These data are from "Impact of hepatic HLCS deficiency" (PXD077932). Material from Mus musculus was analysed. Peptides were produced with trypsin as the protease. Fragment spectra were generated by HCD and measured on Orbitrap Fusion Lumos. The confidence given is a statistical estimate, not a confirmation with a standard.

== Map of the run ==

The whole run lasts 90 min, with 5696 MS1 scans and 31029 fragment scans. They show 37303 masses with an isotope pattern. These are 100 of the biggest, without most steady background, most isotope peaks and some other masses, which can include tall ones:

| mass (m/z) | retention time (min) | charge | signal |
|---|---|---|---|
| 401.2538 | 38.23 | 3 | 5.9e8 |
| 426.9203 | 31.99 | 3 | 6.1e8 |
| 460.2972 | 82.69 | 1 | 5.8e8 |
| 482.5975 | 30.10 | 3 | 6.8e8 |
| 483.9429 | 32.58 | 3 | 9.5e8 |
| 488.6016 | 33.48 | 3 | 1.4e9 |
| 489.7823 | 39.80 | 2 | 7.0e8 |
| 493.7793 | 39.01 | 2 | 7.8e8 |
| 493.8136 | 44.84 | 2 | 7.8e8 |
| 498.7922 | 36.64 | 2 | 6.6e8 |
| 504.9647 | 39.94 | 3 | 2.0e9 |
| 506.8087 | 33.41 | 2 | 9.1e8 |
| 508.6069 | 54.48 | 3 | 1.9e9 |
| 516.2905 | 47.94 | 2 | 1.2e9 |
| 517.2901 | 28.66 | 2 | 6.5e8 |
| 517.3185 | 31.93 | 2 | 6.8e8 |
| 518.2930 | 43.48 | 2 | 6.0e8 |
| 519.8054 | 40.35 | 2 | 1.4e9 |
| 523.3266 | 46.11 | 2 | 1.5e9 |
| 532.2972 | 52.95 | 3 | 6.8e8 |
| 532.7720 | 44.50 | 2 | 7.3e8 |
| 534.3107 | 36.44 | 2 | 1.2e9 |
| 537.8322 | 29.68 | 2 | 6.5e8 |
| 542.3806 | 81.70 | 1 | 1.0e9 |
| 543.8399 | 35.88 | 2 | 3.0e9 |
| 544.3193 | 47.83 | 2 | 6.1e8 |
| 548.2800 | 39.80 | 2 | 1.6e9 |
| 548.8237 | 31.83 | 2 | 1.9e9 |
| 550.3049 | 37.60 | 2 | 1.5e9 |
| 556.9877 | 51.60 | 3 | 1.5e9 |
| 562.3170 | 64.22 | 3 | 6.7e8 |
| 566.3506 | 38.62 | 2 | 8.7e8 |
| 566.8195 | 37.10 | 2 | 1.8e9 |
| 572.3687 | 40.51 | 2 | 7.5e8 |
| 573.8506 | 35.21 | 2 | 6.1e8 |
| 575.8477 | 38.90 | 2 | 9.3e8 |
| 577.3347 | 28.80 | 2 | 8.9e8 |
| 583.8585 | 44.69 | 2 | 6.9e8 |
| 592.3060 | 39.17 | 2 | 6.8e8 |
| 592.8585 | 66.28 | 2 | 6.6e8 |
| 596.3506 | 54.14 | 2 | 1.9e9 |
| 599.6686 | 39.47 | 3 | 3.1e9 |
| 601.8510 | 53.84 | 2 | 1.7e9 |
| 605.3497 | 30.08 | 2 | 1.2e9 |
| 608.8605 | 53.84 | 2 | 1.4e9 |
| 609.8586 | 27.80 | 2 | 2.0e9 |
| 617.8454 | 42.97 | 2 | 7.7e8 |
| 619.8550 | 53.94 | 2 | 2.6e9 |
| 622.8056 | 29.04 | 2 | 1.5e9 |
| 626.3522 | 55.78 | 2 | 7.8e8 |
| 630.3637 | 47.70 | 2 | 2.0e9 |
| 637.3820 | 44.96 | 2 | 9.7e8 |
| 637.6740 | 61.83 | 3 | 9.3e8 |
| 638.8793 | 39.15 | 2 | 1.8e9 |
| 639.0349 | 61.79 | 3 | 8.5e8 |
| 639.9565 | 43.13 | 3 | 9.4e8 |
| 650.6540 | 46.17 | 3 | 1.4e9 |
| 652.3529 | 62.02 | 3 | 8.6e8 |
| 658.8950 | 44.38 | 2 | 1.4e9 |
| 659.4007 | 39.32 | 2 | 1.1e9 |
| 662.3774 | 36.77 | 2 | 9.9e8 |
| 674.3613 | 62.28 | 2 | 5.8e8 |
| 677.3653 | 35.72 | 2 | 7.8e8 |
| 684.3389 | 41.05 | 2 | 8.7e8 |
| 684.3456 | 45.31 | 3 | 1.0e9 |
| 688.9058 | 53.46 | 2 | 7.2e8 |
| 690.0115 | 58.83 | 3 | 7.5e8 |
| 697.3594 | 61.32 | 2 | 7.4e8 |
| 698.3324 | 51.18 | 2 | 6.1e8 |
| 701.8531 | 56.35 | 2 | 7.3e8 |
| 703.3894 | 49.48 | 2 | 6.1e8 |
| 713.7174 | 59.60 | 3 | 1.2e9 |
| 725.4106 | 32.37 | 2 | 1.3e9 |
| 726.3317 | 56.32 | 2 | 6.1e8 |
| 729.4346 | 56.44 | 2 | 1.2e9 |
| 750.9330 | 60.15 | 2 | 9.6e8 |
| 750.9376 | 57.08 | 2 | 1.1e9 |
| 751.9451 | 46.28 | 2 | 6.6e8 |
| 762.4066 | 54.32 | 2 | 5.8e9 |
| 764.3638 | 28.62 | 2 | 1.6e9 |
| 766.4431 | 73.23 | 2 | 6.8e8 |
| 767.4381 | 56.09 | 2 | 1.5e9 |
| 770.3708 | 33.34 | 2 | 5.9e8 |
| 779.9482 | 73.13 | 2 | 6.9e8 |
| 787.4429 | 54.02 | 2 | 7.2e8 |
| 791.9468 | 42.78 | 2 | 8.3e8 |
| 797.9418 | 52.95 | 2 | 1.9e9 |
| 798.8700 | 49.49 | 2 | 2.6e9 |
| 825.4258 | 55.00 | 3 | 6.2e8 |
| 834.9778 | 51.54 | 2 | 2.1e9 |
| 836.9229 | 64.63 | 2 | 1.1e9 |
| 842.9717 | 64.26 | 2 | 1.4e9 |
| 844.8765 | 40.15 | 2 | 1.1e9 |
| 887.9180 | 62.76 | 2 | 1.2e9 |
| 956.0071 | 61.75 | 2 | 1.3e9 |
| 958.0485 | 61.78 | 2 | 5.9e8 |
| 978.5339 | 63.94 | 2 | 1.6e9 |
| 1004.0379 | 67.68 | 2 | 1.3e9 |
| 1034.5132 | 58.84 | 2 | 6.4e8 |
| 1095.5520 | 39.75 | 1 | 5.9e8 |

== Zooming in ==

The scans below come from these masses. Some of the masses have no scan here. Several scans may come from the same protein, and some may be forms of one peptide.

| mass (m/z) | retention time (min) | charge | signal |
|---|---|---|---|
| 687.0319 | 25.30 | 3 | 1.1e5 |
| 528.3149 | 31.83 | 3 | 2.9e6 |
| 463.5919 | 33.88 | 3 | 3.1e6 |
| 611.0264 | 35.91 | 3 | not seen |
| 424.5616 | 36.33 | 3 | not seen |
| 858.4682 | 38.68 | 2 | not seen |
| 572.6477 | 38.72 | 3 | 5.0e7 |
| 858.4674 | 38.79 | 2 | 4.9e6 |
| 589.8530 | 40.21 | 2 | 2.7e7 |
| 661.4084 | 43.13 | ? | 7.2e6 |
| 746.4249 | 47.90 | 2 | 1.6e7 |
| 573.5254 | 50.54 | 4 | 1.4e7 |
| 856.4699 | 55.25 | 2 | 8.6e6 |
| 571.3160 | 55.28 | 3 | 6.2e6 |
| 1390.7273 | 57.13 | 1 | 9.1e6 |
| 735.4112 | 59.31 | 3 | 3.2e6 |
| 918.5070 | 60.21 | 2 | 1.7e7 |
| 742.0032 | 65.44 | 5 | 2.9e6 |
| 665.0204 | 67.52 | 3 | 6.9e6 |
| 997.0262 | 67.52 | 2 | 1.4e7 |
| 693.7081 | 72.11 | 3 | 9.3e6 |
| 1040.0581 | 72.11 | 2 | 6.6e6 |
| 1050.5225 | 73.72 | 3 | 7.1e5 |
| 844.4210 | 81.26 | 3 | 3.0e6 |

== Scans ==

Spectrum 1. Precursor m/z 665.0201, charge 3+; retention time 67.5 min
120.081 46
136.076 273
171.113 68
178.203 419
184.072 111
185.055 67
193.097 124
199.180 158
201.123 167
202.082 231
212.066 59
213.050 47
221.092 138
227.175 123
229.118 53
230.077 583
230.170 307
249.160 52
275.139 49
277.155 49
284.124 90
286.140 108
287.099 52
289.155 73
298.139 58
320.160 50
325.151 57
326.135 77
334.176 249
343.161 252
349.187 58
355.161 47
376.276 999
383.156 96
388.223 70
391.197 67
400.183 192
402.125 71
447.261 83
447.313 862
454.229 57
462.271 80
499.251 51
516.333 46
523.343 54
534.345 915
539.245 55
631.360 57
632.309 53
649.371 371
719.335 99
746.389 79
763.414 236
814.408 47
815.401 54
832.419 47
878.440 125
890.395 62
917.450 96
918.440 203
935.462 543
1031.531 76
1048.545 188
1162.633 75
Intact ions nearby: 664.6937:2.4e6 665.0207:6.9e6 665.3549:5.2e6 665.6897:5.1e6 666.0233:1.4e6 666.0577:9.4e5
Peak labels:
376.276 y1 +K[TMT6plex]
447.313 y2 +A
534.345 y3 +S
649.371 y4 +D
763.414 y5 +N
878.440 y6 +D
935.462 y7 +G
1048.545 y8 +L
230.077 b2 +ND
343.161 b3 +L
400.183 b4 +G
499.251 b5 +V
719.335 b7 +GY
832.419 b8 +L
516.333 y3-H2O
631.360 y4-H2O
746.389 y5-NH3
917.450 y7-H2O
918.440 y7-NH3
212.066 b2-H2O
213.050 b2-NH3
325.151 b3-H2O
326.135 b3-NH3
383.156 b4-NH3
539.245 b6-NH3
814.408 b8-H2O
202.082 a2
171.113 int(LG)
193.097 int(GY-CO)
199.180 int(LL-CO)
201.123 int(DL-CO)
221.092 int(GY)
227.175 int(LL)
229.118 int(DL)
249.160 int(YL-CO)
277.155 int(YL)
286.140 int(DLG)
287.099 int(GDN)
320.160 int(VGY)
334.176 int(GYL)
402.125 int(GDND)
447.261 int(GYLL)
136.076 Y immonium
230.170 intact tag
Putative peptide: NDLGVGYLLLGDNDSAK[TMT6plex], probability 99%

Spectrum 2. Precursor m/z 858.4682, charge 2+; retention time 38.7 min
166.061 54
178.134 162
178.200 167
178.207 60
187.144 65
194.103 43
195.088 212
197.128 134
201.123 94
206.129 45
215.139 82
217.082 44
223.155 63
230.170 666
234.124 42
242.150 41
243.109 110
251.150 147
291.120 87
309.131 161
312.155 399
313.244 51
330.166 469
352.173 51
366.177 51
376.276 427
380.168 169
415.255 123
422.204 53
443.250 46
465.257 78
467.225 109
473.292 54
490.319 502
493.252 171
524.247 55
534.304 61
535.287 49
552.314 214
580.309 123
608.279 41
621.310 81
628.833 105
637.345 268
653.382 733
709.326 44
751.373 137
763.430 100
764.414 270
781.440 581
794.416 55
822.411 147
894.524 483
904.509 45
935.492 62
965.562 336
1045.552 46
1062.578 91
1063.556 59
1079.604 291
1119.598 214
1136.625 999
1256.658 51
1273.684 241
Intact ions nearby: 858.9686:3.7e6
Peak labels:
376.276 y1 +K[TMT6plex]
490.319 y2 +N
653.382 y3 +Y
781.440 y4 +Q
894.524 y5 +L
965.562 y6 +A
1079.604 y7 +N
1136.625 y8 +G
1273.684 y9 +H
637.345 y9²⁺
215.139 b2 +LT
330.166 b3 +D
443.250 b4 +I
580.309 b5 +H
751.373 b7 +GN
822.411 b8 +A
935.492 b9 +L
1063.556 b10 +Q
473.292 y2-NH3
763.430 y4-H2O
764.414 y4-NH3
1062.578 y7-NH3
1119.598 y8-NH3
1256.658 y9-NH3
628.833 y9-NH3²⁺
197.128 b2-H2O
312.155 b3-H2O
1045.552 b10-H2O
187.144 a2
415.255 a4
552.314 a5
794.416 a8
195.088 int(HG)
217.082 int(TD)
223.155 int(IH-CO)
242.150 int(LQ)
243.109 int(GNA)
251.150 int(IH)
309.131 int(HGN)
366.177 int(DIH)
380.168 int(HGNA)
467.225 int(TDIH)
230.170 intact tag
Putative peptide: LTDIHGNALQYNK[TMT6plex], probability 99%

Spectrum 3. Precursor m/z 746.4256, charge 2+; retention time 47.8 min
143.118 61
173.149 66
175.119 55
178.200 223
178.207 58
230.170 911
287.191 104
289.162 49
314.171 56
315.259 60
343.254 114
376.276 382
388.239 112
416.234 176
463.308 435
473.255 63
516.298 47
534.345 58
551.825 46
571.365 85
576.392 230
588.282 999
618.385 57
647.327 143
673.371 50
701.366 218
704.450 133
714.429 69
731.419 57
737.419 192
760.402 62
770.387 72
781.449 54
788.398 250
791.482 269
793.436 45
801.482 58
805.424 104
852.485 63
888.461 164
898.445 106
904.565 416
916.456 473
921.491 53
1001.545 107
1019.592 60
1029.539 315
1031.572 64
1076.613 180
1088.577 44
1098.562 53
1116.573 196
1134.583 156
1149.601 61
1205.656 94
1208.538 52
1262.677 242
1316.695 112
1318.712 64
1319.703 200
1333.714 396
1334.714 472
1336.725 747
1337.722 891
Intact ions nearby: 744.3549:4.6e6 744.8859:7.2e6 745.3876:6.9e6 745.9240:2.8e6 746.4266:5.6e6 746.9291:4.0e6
Peak labels:
376.276 y1 +K[TMT6plex]
463.308 y2 +S
576.392 y3 +L
704.450 y4 +Q
791.482 y5 +S
904.565 y6 +L
1019.592 y7 +D
1076.613 y8 +G
1205.656 y9 +E
287.191 b1 +[TMT6plex]-G
416.234 b2 +E
473.255 b3 +G
588.282 b4 +D
701.366 b5 +L
788.398 b6 +S
916.456 b7 +Q
1029.539 b8 +L
1116.573 b9 +S
770.387 b6-H2O
898.445 b7-H2O
1098.562 b9-H2O
388.239 a2
673.371 a5
760.402 a6
888.461 a7
1001.545 a8
1088.577 a9
737.419 prec-H2O²⁺
230.170 intact tag
Putative peptide: [TMT6plex]-GEGDLSQLSK[TMT6plex], probability 99%

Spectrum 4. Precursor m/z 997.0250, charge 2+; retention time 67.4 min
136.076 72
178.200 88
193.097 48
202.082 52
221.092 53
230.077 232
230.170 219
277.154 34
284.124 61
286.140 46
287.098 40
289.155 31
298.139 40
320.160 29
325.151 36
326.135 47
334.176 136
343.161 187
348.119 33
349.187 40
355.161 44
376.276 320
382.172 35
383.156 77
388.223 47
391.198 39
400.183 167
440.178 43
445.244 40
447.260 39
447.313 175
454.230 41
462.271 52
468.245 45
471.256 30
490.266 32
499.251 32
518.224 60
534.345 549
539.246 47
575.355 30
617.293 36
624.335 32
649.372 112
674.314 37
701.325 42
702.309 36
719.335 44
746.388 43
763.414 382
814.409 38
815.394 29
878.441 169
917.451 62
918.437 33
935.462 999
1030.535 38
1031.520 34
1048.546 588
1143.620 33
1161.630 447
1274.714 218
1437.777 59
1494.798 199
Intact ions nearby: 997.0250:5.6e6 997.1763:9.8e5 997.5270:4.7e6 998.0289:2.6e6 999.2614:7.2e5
The same neutral mass as scan 1, in a different charge state and at about the same time. Shared peaks include that scan's y1, y2, y3, y4, y5, y6, y7 and y8.
Peak labels:
376.276 y1 +K[TMT6plex]
447.313 y2 +A
534.345 y3 +S
649.372 y4 +D
763.414 y5 +N
878.441 y6 +D
935.462 y7 +G
1048.546 y8 +L
1161.630 y9 +L
1274.714 y10 +L
1437.777 y11 +Y
1494.798 y12 +G
230.077 b2 +ND
343.161 b3 +L
400.183 b4 +G
499.251 b5 +V
719.335 b7 +GY
746.388 y5-NH3
917.451 y7-H2O
918.437 y7-NH3
1030.535 y8-H2O
1031.520 y8-NH3
1143.620 y9-H2O
325.151 b3-H2O
326.135 b3-NH3
382.172 b4-H2O
383.156 b4-NH3
539.246 b6-NH3
701.325 b7-H2O
702.309 b7-NH3
814.409 b8-H2O
815.394 b8-NH3
202.082 a2
471.256 a5
193.097 int(GY-CO)
221.092 int(GY)
277.154 int(YL)
286.140 int(DLG)
287.098 int(GDN)
320.160 int(VGY)
334.176 int(GYL)
447.260 int(GYLL)
136.076 Y immonium
230.170 intact tag
Putative peptide: NDLGVGYLLLGDNDSAK[TMT6plex], probability 99%

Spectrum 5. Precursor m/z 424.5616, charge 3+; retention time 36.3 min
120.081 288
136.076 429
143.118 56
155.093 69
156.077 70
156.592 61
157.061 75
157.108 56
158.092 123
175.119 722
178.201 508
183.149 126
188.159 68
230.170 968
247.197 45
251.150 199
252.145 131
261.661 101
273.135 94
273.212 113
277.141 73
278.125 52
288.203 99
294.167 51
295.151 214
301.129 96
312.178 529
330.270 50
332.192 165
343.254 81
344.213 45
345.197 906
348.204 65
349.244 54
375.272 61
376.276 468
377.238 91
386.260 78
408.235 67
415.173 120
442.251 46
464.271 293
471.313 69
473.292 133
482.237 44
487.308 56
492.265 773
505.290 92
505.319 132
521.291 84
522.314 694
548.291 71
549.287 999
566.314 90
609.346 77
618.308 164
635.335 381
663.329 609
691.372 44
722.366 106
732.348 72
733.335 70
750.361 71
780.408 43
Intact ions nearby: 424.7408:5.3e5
Peak labels:
175.119 y1 +R
312.178 y2 +H
156.592 y2²⁺
522.314 y4 +PL
261.661 y4²⁺
609.346 y5 +S
780.408 y7 +GN
345.197 b1 +[TMT6plex]-D
492.265 b2 +F
549.287 b3 +G
663.329 b4 +N
750.361 b5 +S
157.108 y1-H2O
158.092 y1-NH3
294.167 y2-H2O
295.151 y2-NH3
408.235 y3-NH3
505.290 y4-NH3
732.348 b5-H2O
733.335 b5-NH3
464.271 a2
521.291 a3
635.335 a4
722.366 a5
251.150 int(LH)
348.204 int(PLH)
120.081 F immonium
230.170 intact tag
Putative peptide: [TMT6plex]-DFGNSPLHR, probability 99%

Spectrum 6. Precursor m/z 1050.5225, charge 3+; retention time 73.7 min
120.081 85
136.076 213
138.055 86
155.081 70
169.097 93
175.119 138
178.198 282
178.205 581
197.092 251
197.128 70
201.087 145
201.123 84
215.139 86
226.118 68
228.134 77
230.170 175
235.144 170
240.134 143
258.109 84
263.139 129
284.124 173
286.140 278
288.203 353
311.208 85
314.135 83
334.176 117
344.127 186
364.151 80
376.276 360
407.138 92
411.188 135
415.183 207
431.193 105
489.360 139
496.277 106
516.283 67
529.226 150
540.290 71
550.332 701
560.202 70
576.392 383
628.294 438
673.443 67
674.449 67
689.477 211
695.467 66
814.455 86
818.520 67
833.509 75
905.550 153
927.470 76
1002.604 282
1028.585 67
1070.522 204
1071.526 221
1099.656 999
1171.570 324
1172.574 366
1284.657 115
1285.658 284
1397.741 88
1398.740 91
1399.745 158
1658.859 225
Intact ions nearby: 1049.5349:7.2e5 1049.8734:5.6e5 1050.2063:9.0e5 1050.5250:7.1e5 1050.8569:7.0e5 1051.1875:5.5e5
Peak labels:
376.276 y1 +K[TMT6plex]
489.360 y2 +L
576.392 y3 +S
689.477 y4 +I
818.520 y5 +E
905.550 y6 +S
1002.604 y7 +P
1099.656 y8 +P
550.332 y8²⁺
1658.859 y13
286.140 b3 +[Acetyl]-TAA
415.183 b4 +E
529.226 b5 +N
628.294 b6 +V
197.092 b2-H2O
197.128 int(VP)
201.087 int(AE)
201.123 int(IS)
215.139 int(TL)
228.134 int(IN)
314.135 int(SEP)
344.127 int(PMD)
411.188 int(SEPP)
560.202 int(PMDSE)
136.076 Y immonium
230.170 intact tag
Putative peptide: [Acetyl]-TAAENVC[Carbamidomethyl]YTLINVPMDSEPPSEISLK[TMT6plex], probability 99%

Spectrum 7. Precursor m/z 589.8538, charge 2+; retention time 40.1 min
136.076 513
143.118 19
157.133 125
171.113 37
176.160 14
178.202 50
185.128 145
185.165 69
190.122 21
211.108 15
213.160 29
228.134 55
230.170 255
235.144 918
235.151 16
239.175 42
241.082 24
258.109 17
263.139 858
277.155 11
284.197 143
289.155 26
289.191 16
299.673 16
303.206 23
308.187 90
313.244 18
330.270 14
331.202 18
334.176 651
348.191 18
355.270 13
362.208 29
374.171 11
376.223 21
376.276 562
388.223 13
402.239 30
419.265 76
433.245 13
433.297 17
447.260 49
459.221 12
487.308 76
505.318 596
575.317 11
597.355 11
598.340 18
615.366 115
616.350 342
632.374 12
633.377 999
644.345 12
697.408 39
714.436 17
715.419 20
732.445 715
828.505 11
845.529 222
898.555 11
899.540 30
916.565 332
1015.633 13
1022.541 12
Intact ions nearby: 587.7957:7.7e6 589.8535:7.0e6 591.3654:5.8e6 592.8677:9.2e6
Peak labels:
376.276 y1 +K[TMT6plex]
505.318 y2 +E
633.377 y3 +Q
732.445 y4 +V
845.529 y5 +L
916.565 y6 +A
1015.633 y7 +V
263.139 b2 +YV
334.176 b3 +A
447.260 b4 +L
487.308 y2-H2O
615.366 y3-H2O
616.350 y3-NH3
714.436 y4-H2O
715.419 y4-NH3
828.505 y5-NH3
898.555 y6-H2O
899.540 y6-NH3
235.144 a2
419.265 a4
143.118 int(VA-CO)
157.133 int(AL-CO)
171.113 int(VA)
185.128 int(AL)
185.165 int(LV-CO)
213.160 int(LV)
228.134 int(VQ)
258.109 int(QE)
284.197 int(VAL)
136.076 Y immonium
230.170 intact tag
Putative peptide: YVALVQEK[TMT6plex], probability 98%

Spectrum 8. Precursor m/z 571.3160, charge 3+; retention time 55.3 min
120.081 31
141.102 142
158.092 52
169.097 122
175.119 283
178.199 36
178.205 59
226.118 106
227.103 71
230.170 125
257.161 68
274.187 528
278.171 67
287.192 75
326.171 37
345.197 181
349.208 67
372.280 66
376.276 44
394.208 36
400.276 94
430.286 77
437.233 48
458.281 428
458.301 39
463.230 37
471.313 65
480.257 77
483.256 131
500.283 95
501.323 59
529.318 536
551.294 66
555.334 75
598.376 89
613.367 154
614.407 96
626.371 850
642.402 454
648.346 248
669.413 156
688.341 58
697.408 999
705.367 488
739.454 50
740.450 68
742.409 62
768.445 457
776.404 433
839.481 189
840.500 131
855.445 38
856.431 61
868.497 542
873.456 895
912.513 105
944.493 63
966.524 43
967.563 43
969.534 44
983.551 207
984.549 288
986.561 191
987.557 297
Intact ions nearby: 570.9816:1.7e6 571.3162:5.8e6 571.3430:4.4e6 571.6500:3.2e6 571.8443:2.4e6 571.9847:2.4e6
Peak labels:
175.119 y1 +R
480.257 y4 +SFA
551.294 y5 +A
648.346 y6 +P
705.367 y7 +G
776.404 y8 +A
873.456 y9 +P
437.233 y9²⁺
944.493 y10 +A
345.197 b1 +[TMT6plex]-D
458.281 b2 +L
555.334 b3 +P
626.371 b4 +A
697.408 b5 +A
768.445 b6 +A
839.481 b7 +A
158.092 y1-NH3
463.230 y4-NH3
688.341 y7-NH3
855.445 y9-H2O
856.431 y9-NH3
430.286 a2
598.376 a4
669.413 a5
740.450 a6
141.102 int(PA-CO)
169.097 int(PA)
226.118 int(PAG)
394.208 int(PAGPA)
120.081 F immonium
230.170 intact tag
Putative peptide: [TMT6plex]-DLPAAAAPAGPASFAR, probability 99%
Probably co-isolated: [TMT6plex]-GIEIPEVR, 2+, precursor 571.34. Ions: y2 274.187, b2 400.276, y4 500.283, b3 529.318, y5 613.367, b4 642.402, b5 739.454, y6 742.409, b6 868.497, b7 967.563

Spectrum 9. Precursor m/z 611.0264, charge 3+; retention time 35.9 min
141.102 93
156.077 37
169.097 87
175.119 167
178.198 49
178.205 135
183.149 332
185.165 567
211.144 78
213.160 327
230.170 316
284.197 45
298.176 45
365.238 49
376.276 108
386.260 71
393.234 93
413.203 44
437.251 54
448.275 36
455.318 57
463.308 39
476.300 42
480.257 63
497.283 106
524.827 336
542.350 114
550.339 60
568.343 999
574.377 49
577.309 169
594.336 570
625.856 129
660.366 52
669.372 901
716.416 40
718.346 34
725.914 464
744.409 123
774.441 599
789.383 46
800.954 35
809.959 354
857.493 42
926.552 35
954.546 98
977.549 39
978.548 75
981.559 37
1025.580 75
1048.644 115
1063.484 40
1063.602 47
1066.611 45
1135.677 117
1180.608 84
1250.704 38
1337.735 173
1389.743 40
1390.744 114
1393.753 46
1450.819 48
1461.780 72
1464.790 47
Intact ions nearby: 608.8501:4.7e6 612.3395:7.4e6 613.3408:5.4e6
Peak labels:
175.119 y1 +R
497.283 y4 +PPQ
594.336 y5 +P
476.300 y6²⁺ +K[TMT6plex]
1048.644 y7 +P
524.827 y7²⁺
1135.677 y8 +S
568.343 y8²⁺
1250.704 y9 +D
625.856 y9²⁺
1337.735 y10 +S
669.372 y10²⁺
1450.819 y11 +I
725.914 y11²⁺
774.441 y12²⁺ +P
809.959 y13²⁺ +A
213.160 b2 +IV
284.197 b3 +A
480.257 y4-NH3
577.309 y5-NH3
660.366 y10-H2O²⁺
800.954 y13-H2O²⁺
185.165 a2
141.102 int(AP-CO)
169.097 int(AP)
183.149 int(PI-CO)
211.144 int(PI)
298.176 int(PIS)
413.203 int(PISD)
455.318 int(PK[TMT6plex])
542.350 int(SPK[TMT6plex])
230.170 intact tag
Putative peptide: IVAPISDSPK[TMT6plex]PPPQR, probability 99%

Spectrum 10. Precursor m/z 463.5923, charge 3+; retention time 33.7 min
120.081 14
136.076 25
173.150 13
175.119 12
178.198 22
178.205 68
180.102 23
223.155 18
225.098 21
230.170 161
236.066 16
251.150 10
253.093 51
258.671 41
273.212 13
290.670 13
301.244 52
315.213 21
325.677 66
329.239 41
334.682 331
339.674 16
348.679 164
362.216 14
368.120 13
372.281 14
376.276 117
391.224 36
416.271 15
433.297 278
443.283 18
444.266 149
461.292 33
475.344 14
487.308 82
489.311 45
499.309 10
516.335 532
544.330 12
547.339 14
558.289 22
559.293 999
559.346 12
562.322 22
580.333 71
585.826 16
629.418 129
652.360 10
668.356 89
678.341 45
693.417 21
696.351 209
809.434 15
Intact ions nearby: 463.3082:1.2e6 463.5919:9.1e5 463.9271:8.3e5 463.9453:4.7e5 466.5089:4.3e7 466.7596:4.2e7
Peak labels:
376.276 y1 +K[TMT6plex]
433.297 y2 +G
580.333 y3 +M[Oxidation]
290.670 y3²⁺
693.417 y4 +L
329.239 b1 +[TMT6plex]-V
444.266 b2 +D
559.293 b3 +D
696.351 b4 +H
348.679 b4²⁺
809.434 b5 +L
516.335 y3-CH4SO
562.322 y3-H2O
258.671 y3-CH4SO²⁺
629.418 y4-CH4SO
678.341 b4-H2O
339.674 b4-H2O²⁺
301.244 a1
416.271 a2
668.356 a4
223.155 int(HL-CO)
225.098 int(DH-CO)
251.150 int(HL)
253.093 int(DH)
368.120 int(DDH)
230.170 intact tag
Putative peptide: [TMT6plex]-VDDHLM[Oxidation]GK[TMT6plex], probability 99%

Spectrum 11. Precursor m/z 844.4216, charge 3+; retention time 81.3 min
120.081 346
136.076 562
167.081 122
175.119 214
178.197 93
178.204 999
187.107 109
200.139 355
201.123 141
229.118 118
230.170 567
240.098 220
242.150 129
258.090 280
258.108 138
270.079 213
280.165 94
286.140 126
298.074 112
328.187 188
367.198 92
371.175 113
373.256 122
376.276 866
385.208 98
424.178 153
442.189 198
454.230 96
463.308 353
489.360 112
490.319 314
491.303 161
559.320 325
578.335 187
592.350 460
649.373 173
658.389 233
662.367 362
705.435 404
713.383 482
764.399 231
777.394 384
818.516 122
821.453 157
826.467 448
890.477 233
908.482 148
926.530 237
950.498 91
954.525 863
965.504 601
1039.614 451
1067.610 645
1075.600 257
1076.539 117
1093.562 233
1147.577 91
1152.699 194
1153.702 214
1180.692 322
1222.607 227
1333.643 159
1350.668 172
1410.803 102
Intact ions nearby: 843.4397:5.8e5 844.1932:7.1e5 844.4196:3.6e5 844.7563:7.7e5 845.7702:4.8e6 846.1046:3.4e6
Peak labels:
376.276 y1 +K[TMT6plex]
490.319 y2 +N
662.367 y4 +GD
777.394 y5 +D
890.477 y6 +L
1147.577 y8 +EQ
200.139 a2
286.140 int(LDG)
120.081 F immonium
136.076 Y immonium
230.170 intact tag
Putative peptide: NIFESFVDYVAVEQLDGDNK[TMT6plex], probability 90%

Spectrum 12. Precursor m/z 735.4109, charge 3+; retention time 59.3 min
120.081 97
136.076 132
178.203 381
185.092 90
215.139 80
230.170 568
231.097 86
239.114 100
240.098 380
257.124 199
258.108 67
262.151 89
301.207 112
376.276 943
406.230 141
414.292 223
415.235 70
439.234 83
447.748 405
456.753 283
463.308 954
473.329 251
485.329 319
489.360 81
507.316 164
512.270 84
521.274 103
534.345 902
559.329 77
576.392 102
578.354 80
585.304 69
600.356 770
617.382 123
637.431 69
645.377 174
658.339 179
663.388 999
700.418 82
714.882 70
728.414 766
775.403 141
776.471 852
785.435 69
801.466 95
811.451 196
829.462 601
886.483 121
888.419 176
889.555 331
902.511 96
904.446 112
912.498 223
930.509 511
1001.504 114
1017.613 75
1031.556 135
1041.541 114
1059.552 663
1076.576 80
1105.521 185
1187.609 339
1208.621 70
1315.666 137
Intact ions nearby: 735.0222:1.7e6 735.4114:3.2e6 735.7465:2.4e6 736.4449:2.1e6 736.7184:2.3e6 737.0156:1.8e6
Peak labels:
376.276 y1 +K[TMT6plex]
463.308 y2 +S
534.345 y3 +A
663.388 y4 +E
776.471 y5 +L
889.555 y6 +L
1017.613 y7 +Q
301.207 b1 +[TMT6plex]-A
414.292 b2 +L
485.329 b3 +A
600.356 b4 +D
728.414 b5 +Q
829.462 b6 +T
930.509 b7 +T
1059.552 b8 +E
1187.609 b9 +Q
1315.666 b10 +Q
645.377 y4-H2O
811.451 b6-H2O
912.498 b7-H2O
1041.541 b8-H2O
700.418 a5
801.466 a6
902.511 a7
1031.556 a8
231.097 int(TE)
240.098 int(EQ-H2O)
257.124 int(QQ)
258.108 int(EQ)
230.170 intact tag
Putative peptide: [TMT6plex]-ALADQTTEQQLLEASK[TMT6plex], probability 99%

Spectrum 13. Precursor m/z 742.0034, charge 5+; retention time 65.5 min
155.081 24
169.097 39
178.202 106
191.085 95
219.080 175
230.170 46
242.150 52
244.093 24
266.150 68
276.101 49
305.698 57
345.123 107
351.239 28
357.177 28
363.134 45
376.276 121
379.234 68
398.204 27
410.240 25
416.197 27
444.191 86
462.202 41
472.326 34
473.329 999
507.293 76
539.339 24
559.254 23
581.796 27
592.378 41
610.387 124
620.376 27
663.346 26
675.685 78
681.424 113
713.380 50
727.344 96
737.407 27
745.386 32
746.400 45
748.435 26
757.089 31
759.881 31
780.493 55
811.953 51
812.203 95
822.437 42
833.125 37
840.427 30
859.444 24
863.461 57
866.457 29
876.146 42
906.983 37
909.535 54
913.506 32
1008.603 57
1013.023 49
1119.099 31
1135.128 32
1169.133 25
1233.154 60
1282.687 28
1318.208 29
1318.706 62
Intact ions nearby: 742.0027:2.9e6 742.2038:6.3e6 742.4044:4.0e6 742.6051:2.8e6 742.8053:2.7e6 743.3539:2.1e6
Peak labels:
376.276 y1 +K[TMT6plex]
473.329 y2 +P
610.387 y3 +H
305.698 y3²⁺
681.424 y4 +A
780.493 y5 +V
909.535 y6 +E
1008.603 y7 +V
1135.128 y18²⁺
757.089 y18³⁺
833.125 y20³⁺ +DL
913.506 y22³⁺ +LQ
219.080 b2 +M[Oxidation]A
276.101 b3 +G
363.134 b4 +S
462.202 b5 +V
559.254 b6 +P
727.344 b8 +PA
840.427 b9 +L
592.378 y3-H2O
155.081 b2-CH4SO
345.123 b4-H2O
398.204 b5-CH4SO
444.191 b5-H2O
663.346 b8-CH4SO
191.085 a2
169.097 int(PA)
242.150 int(LQ)
244.093 int(QD)
266.150 int(PPA)
357.177 int(LQD)
379.234 int(PPAL)
410.240 int(PALQ)
507.293 int(PPALQ)
620.376 int(PPALQL)
230.170 intact tag
Putative peptide: M[Oxidation]AGSVPPALQLQDLTALEERHPDLVVEVAHPK[TMT6plex], probability 99%

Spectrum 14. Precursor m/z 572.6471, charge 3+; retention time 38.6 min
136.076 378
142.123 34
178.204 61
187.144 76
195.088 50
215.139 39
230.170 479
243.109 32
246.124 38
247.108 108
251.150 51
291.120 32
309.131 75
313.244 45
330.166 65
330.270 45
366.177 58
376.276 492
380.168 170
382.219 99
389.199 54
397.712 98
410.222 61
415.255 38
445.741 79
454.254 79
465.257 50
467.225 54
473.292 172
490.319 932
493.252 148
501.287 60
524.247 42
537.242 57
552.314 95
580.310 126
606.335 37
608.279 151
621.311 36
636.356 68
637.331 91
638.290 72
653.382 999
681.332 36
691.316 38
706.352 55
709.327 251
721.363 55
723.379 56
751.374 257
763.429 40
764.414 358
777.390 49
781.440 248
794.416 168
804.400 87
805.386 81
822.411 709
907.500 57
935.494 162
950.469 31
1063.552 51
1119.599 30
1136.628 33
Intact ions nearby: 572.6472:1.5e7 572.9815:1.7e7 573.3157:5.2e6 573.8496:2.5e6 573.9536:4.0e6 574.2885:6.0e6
The same neutral mass as scan 2, in a different charge state and at about the same time. The peaks in common include scan 2's b8, b9, b10, y1, y2, y3, y4 and y8.
Peak labels:
376.276 y1 +K[TMT6plex]
490.319 y2 +N
653.382 y3 +Y
781.440 y4 +Q
1136.628 y8
215.139 b2 +LT
330.166 b3 +D
580.310 b5 +IH
637.331 b6 +G
751.374 b7 +N
822.411 b8 +A
935.494 b9 +L
1063.552 b10 +Q
473.292 y2-NH3
636.356 y3-NH3
763.429 y4-H2O
764.414 y4-NH3
1119.599 y8-NH3
804.400 b8-H2O
805.386 b8-NH3
187.144 a2
552.314 a5
723.379 a7
794.416 a8
907.500 a9
195.088 int(HG)
243.109 int(GNA)
251.150 int(IH)
309.131 int(HGN)
366.177 int(DIH)
380.168 int(HGNA)
467.225 int(TDIH)
136.076 Y immonium
230.170 intact tag
Putative peptide: LTDIHGNALQYNK[TMT6plex], probability 98%

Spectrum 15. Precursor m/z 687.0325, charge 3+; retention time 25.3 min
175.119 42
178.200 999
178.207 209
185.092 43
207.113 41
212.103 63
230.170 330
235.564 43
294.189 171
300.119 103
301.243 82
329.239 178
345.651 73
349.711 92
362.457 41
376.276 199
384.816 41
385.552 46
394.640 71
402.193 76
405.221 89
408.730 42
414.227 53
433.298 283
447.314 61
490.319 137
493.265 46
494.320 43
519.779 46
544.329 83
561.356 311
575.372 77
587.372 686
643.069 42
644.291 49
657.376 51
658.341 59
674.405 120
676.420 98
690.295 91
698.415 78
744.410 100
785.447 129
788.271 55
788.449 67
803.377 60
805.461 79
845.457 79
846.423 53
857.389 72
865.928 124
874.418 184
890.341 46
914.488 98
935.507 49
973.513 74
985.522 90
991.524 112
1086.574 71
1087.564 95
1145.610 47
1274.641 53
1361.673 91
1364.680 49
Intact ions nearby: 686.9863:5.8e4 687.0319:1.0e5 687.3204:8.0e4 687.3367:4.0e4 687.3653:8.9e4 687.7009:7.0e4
Peak labels:
376.276 y1 +K[TMT6plex]
433.298 y2 +G
561.356 y3 +Q
698.415 y4 +H
349.711 y4²⁺
785.447 y5 +S
914.488 y6 +E
985.522 y7 +A
493.265 y7²⁺
1086.574 y8 +T
658.341 y10²⁺ +TQ
865.928 y15²⁺
329.239 b1 +[TMT6plex]-V
657.376 b5
744.410 b6 +S
845.457 b7 +T
973.513 b8 +Q
1145.610 b10 +TA
1274.641 b11 +E
1361.673 b12 +S
544.329 y3-NH3
301.243 a1
230.170 intact tag
Putative peptide: [TMT6plex]-VPSSGSTQTAESHQGK[TMT6plex], probability 99%

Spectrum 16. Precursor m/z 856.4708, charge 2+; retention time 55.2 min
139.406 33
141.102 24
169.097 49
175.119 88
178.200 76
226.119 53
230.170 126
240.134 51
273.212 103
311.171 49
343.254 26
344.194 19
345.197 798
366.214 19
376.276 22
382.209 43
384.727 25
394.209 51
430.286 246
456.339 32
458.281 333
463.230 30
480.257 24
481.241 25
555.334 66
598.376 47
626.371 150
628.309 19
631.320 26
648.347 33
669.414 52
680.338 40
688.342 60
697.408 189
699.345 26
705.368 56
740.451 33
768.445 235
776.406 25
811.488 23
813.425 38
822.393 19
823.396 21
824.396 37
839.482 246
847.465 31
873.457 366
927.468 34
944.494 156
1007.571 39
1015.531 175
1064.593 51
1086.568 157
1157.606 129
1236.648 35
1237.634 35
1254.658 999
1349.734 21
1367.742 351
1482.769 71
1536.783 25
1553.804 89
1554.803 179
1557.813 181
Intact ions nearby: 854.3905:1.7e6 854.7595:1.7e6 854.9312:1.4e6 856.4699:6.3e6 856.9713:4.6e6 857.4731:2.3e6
The same neutral mass as scan 8, at another charge and at about the same time. Shared peaks include that scan's b7, y1, y4, y6, y7, y8, y9 and y10.
Peak labels:
175.119 y1 +R
480.257 y4 +SFA
648.347 y6 +PA
705.368 y7 +G
776.406 y8 +A
873.457 y9 +P
944.494 y10 +A
1015.531 y11 +A
1086.568 y12 +A
1157.606 y13 +A
1254.658 y14 +P
1367.742 y15 +L
345.197 b1 +[TMT6plex]-D
458.281 b2 +L
555.334 b3 +P
626.371 b4 +A
697.408 b5 +A
768.445 b6 +A
839.482 b7 +A
1007.571 b9 +PA
1064.593 b10 +G
463.230 y4-NH3
631.320 y6-NH3
688.342 y7-NH3
927.468 y10-NH3
1236.648 y14-H2O
1237.634 y14-NH3
1349.734 y15-H2O
430.286 a2
598.376 a4
669.414 a5
740.451 a6
811.488 a7
847.465 prec-H2O²⁺
141.102 int(PA-CO)
169.097 int(PA)
226.119 int(PAG)
240.134 int(PAA)
311.171 int(PAAA)
382.209 int(PAAAA)
394.209 int(PAGPA)
481.241 int(PAGPAS)
230.170 intact tag
Putative peptide: [TMT6plex]-DLPAAAAPAGPASFAR, probability 99%

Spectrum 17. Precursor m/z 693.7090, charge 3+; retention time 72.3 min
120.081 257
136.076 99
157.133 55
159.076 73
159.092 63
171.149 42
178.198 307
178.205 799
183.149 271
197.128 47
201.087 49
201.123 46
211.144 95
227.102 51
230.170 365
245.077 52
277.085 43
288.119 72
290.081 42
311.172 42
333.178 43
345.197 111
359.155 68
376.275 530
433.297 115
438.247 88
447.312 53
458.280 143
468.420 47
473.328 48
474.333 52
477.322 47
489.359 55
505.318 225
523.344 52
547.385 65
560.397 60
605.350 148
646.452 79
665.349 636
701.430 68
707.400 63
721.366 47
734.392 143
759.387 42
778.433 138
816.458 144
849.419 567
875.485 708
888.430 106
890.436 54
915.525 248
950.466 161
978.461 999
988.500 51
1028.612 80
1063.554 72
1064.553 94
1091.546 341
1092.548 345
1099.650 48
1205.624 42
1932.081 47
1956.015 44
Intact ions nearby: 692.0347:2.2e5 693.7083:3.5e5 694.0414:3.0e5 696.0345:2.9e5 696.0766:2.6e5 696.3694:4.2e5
Peak labels:
376.275 y1 +K[TMT6plex]
505.318 y2 +E
665.349 y3 +C[Carbamidomethyl]
333.178 y3²⁺
778.433 y4 +L
875.485 y5 +P
438.247 y5²⁺
345.197 b1 +[TMT6plex]-D
458.280 b2 +L
605.350 b3 +F
734.392 b4 +E
849.419 b5 +D
978.461 b6 +E
1091.546 b7 +L
950.466 a6
1063.554 a7
183.149 int(IP-CO)
211.144 int(IP)
245.077 int(ED)
290.081 int(C[Carbamidomethyl]E)
120.081 F immonium
230.170 intact tag
1064.553 a7+i
1092.548 b7+i
Putative peptide: [TMT6plex]-DLFEDELIPLC[Carbamidomethyl]EK[TMT6plex], probability 99%

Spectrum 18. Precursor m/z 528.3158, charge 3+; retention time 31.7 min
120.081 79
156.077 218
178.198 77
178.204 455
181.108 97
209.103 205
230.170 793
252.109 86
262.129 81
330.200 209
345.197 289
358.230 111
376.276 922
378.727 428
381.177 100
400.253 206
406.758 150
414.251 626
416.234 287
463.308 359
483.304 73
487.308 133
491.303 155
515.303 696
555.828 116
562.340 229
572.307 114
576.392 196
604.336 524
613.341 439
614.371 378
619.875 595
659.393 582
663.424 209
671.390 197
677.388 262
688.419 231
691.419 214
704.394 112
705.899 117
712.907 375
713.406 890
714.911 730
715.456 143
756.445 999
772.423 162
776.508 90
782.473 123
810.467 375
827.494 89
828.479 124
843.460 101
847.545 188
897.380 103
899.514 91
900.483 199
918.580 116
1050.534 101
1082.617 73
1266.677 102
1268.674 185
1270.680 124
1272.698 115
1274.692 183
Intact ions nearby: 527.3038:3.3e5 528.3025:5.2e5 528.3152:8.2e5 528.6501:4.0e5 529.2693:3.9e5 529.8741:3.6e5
Peak labels:
376.276 y1 +K[TMT6plex]
491.303 y2 +D
562.340 y3 +A
659.393 y4 +P
330.200 y4²⁺
756.445 y5 +P
378.727 y5²⁺
619.875 y10²⁺
345.197 b1 +[TMT6plex]-D
416.234 b2 +A
515.303 b3 +V
614.371 b4 +V
671.390 b5 +G
827.494 b6 +R
414.251 b6²⁺
604.336 b10²⁺
810.467 b6-NH3
487.308 a3
381.177 int(PPAD)
230.170 intact tag
Putative peptide: [TMT6plex]-DAVVGRPPADK[TMT6plex], probability 99%

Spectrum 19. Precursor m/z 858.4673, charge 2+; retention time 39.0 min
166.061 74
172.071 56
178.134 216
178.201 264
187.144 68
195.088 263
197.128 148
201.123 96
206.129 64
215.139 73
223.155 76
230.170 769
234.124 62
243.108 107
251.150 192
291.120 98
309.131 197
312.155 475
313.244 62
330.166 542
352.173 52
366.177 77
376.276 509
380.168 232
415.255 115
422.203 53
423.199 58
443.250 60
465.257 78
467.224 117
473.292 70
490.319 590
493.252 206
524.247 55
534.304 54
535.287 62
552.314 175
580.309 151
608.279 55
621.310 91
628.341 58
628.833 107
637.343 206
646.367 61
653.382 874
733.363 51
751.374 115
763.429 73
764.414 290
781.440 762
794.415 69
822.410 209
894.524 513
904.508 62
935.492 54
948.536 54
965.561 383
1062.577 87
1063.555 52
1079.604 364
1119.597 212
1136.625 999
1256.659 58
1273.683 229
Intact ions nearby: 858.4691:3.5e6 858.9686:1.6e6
Same neutral mass as scan 14, at another charge and at about the same time. Recurring here: scan 14's b8, b9, b10, y1, y2, y3, y4 and y8.
Peak labels:
376.276 y1 +K[TMT6plex]
490.319 y2 +N
653.382 y3 +Y
781.440 y4 +Q
894.524 y5 +L
965.561 y6 +A
1079.604 y7 +N
1136.625 y8 +G
1273.683 y9 +H
637.343 y9²⁺
215.139 b2 +LT
330.166 b3 +D
443.250 b4 +I
580.309 b5 +H
751.374 b7 +GN
822.410 b8 +A
935.492 b9 +L
1063.555 b10 +Q
473.292 y2-NH3
763.429 y4-H2O
764.414 y4-NH3
948.536 y6-NH3
1062.577 y7-NH3
1119.597 y8-NH3
1256.659 y9-NH3
628.833 y9-NH3²⁺
197.128 b2-H2O
312.155 b3-H2O
733.363 b7-H2O
187.144 a2
415.255 a4
552.314 a5
794.415 a8
172.071 int(GN)
195.088 int(HG)
223.155 int(IH-CO)
243.108 int(GNA)
251.150 int(IH)
309.131 int(HGN)
366.177 int(DIH)
380.168 int(HGNA)
423.199 int(DIHG)
467.224 int(TDIH)
230.170 intact tag
Putative peptide: LTDIHGNALQYNK[TMT6plex], probability 99%

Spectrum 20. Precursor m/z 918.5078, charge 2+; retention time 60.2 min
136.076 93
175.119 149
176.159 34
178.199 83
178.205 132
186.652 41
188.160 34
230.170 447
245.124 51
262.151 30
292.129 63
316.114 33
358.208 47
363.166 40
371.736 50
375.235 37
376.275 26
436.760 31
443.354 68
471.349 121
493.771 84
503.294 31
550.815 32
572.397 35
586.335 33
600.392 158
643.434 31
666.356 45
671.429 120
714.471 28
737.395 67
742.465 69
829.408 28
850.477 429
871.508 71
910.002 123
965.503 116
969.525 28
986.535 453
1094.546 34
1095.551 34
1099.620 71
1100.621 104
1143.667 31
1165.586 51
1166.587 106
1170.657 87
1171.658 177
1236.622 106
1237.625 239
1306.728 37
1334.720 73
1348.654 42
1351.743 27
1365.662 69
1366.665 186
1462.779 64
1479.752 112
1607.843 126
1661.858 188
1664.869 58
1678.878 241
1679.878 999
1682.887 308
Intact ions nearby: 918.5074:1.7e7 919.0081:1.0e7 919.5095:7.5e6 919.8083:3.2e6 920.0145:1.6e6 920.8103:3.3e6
Peak labels:
175.119 y1 +R
262.151 y2 +S
375.235 y3 +L
503.294 y4 +Q
666.356 y5 +Y
737.395 y6 +A
850.477 y7 +I
965.503 y8 +D
1094.546 y9 +E
1165.586 y10 +A
1236.622 y11 +A
1365.662 y12 +E
471.349 b2 +K[TMT6plex]L
600.392 b3 +E
671.429 b4 +A
742.465 b5 +A
871.508 b6 +E
986.535 b7 +D
493.771 b7²⁺
1099.620 b8 +I
1170.657 b9 +A
245.124 y2-NH3
358.208 y3-NH3
443.354 a2
572.397 a3
643.434 a4
714.471 a5
292.129 int(YQ)
316.114 int(AED)
363.166 int(AYQ)
136.076 Y immonium
230.170 intact tag
1095.551 y9+i
Putative peptide: K[TMT6plex]LEAAEDIAYQLSR, probability 65% or [TMT6plex]-KLEAAEDIAYQLSR, probability 35%

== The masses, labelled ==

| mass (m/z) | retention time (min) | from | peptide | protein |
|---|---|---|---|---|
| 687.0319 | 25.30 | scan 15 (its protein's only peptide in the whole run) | [TMT6plex]-VPSSGSTQTAESHQGK[TMT6plex] | Cabin1 (rests on one peptide) |
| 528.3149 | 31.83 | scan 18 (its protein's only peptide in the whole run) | [TMT6plex]-DAVVGRPPADK[TMT6plex] | Atl3 (rests on one peptide) |
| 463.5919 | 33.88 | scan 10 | [TMT6plex]-VDDHLM[Oxidation]GK[TMT6plex] | Luc7l3 |
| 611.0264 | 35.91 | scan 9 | IVAPISDSPK[TMT6plex]PPPQR | Pgls |
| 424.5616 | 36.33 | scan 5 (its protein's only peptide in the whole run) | [TMT6plex]-DFGNSPLHR | Ptbp2 (rests on one peptide) |
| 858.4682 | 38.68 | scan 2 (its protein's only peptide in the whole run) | LTDIHGNALQYNK[TMT6plex] | Bpnt1 (rests on one peptide) |
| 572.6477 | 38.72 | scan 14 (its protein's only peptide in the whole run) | LTDIHGNALQYNK[TMT6plex] | Bpnt1 (rests on one peptide) |
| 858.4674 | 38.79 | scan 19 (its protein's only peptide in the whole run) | LTDIHGNALQYNK[TMT6plex] | Bpnt1 (rests on one peptide) |
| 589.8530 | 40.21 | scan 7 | YVALVQEK[TMT6plex] | Copb1 (or a close relative) |
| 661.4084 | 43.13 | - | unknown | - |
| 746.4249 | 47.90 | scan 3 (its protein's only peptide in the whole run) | [TMT6plex]-GEGDLSQLSK[TMT6plex] | Cwc15 (rests on one peptide) |
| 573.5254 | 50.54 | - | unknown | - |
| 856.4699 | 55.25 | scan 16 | [TMT6plex]-DLPAAAAPAGPASFAR | Pgls |
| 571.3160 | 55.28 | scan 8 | [TMT6plex]-DLPAAAAPAGPASFAR | Pgls |
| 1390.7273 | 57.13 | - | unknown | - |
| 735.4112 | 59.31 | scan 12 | [TMT6plex]-ALADQTTEQQLLEASK[TMT6plex] | Aspdh |
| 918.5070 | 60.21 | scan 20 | K[TMT6plex]LEAAEDIAYQLSR (site uncertain) | Phb1 |
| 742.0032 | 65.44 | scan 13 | M[Oxidation]AGSVPPALQLQDLTALEERHPDLVVEVAHPK[TMT6plex] | Aspdh |
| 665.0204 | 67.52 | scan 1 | NDLGVGYLLLGDNDSAK[TMT6plex] | Asph |
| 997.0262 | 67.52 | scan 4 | NDLGVGYLLLGDNDSAK[TMT6plex] | Asph |
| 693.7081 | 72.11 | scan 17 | [TMT6plex]-DLFEDELIPLC[Carbamidomethyl]EK[TMT6plex] | A1cf |
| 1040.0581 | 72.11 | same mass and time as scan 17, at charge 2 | [TMT6plex]-DLFEDELIPLC[Carbamidomethyl]EK[TMT6plex] | A1cf |
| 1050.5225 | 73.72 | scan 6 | [Acetyl]-TAAENVC[Carbamidomethyl]YTLINVPMDSEPPSEISLK[TMT6plex] | Copb1 |
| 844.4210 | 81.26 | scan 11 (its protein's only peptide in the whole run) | NIFESFVDYVAVEQLDGDNK[TMT6plex] | Usp7 (rests on one peptide) |

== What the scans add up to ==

- Scans 6 and 7: 2 peptides of Coatomer subunit beta (Copb1, Q9JIF7). These scans cover residues 2-27 and 568-575 of its 953 residues. 1 of the peptides could also come from a close relative.
- Scans 8, 9 and 16: 2 peptides of 6-phosphogluconolactonase (Pgls, Q9CQ60). These scans cover residues 57-72 and 171-185 of its 257 residues.
- Scans 12 and 13: 2 peptides of Aspartate dehydrogenase domain-containing protein (Aspdh, Q9DCQ2). These scans cover residues 51-82 and 104-119 of its 287 residues.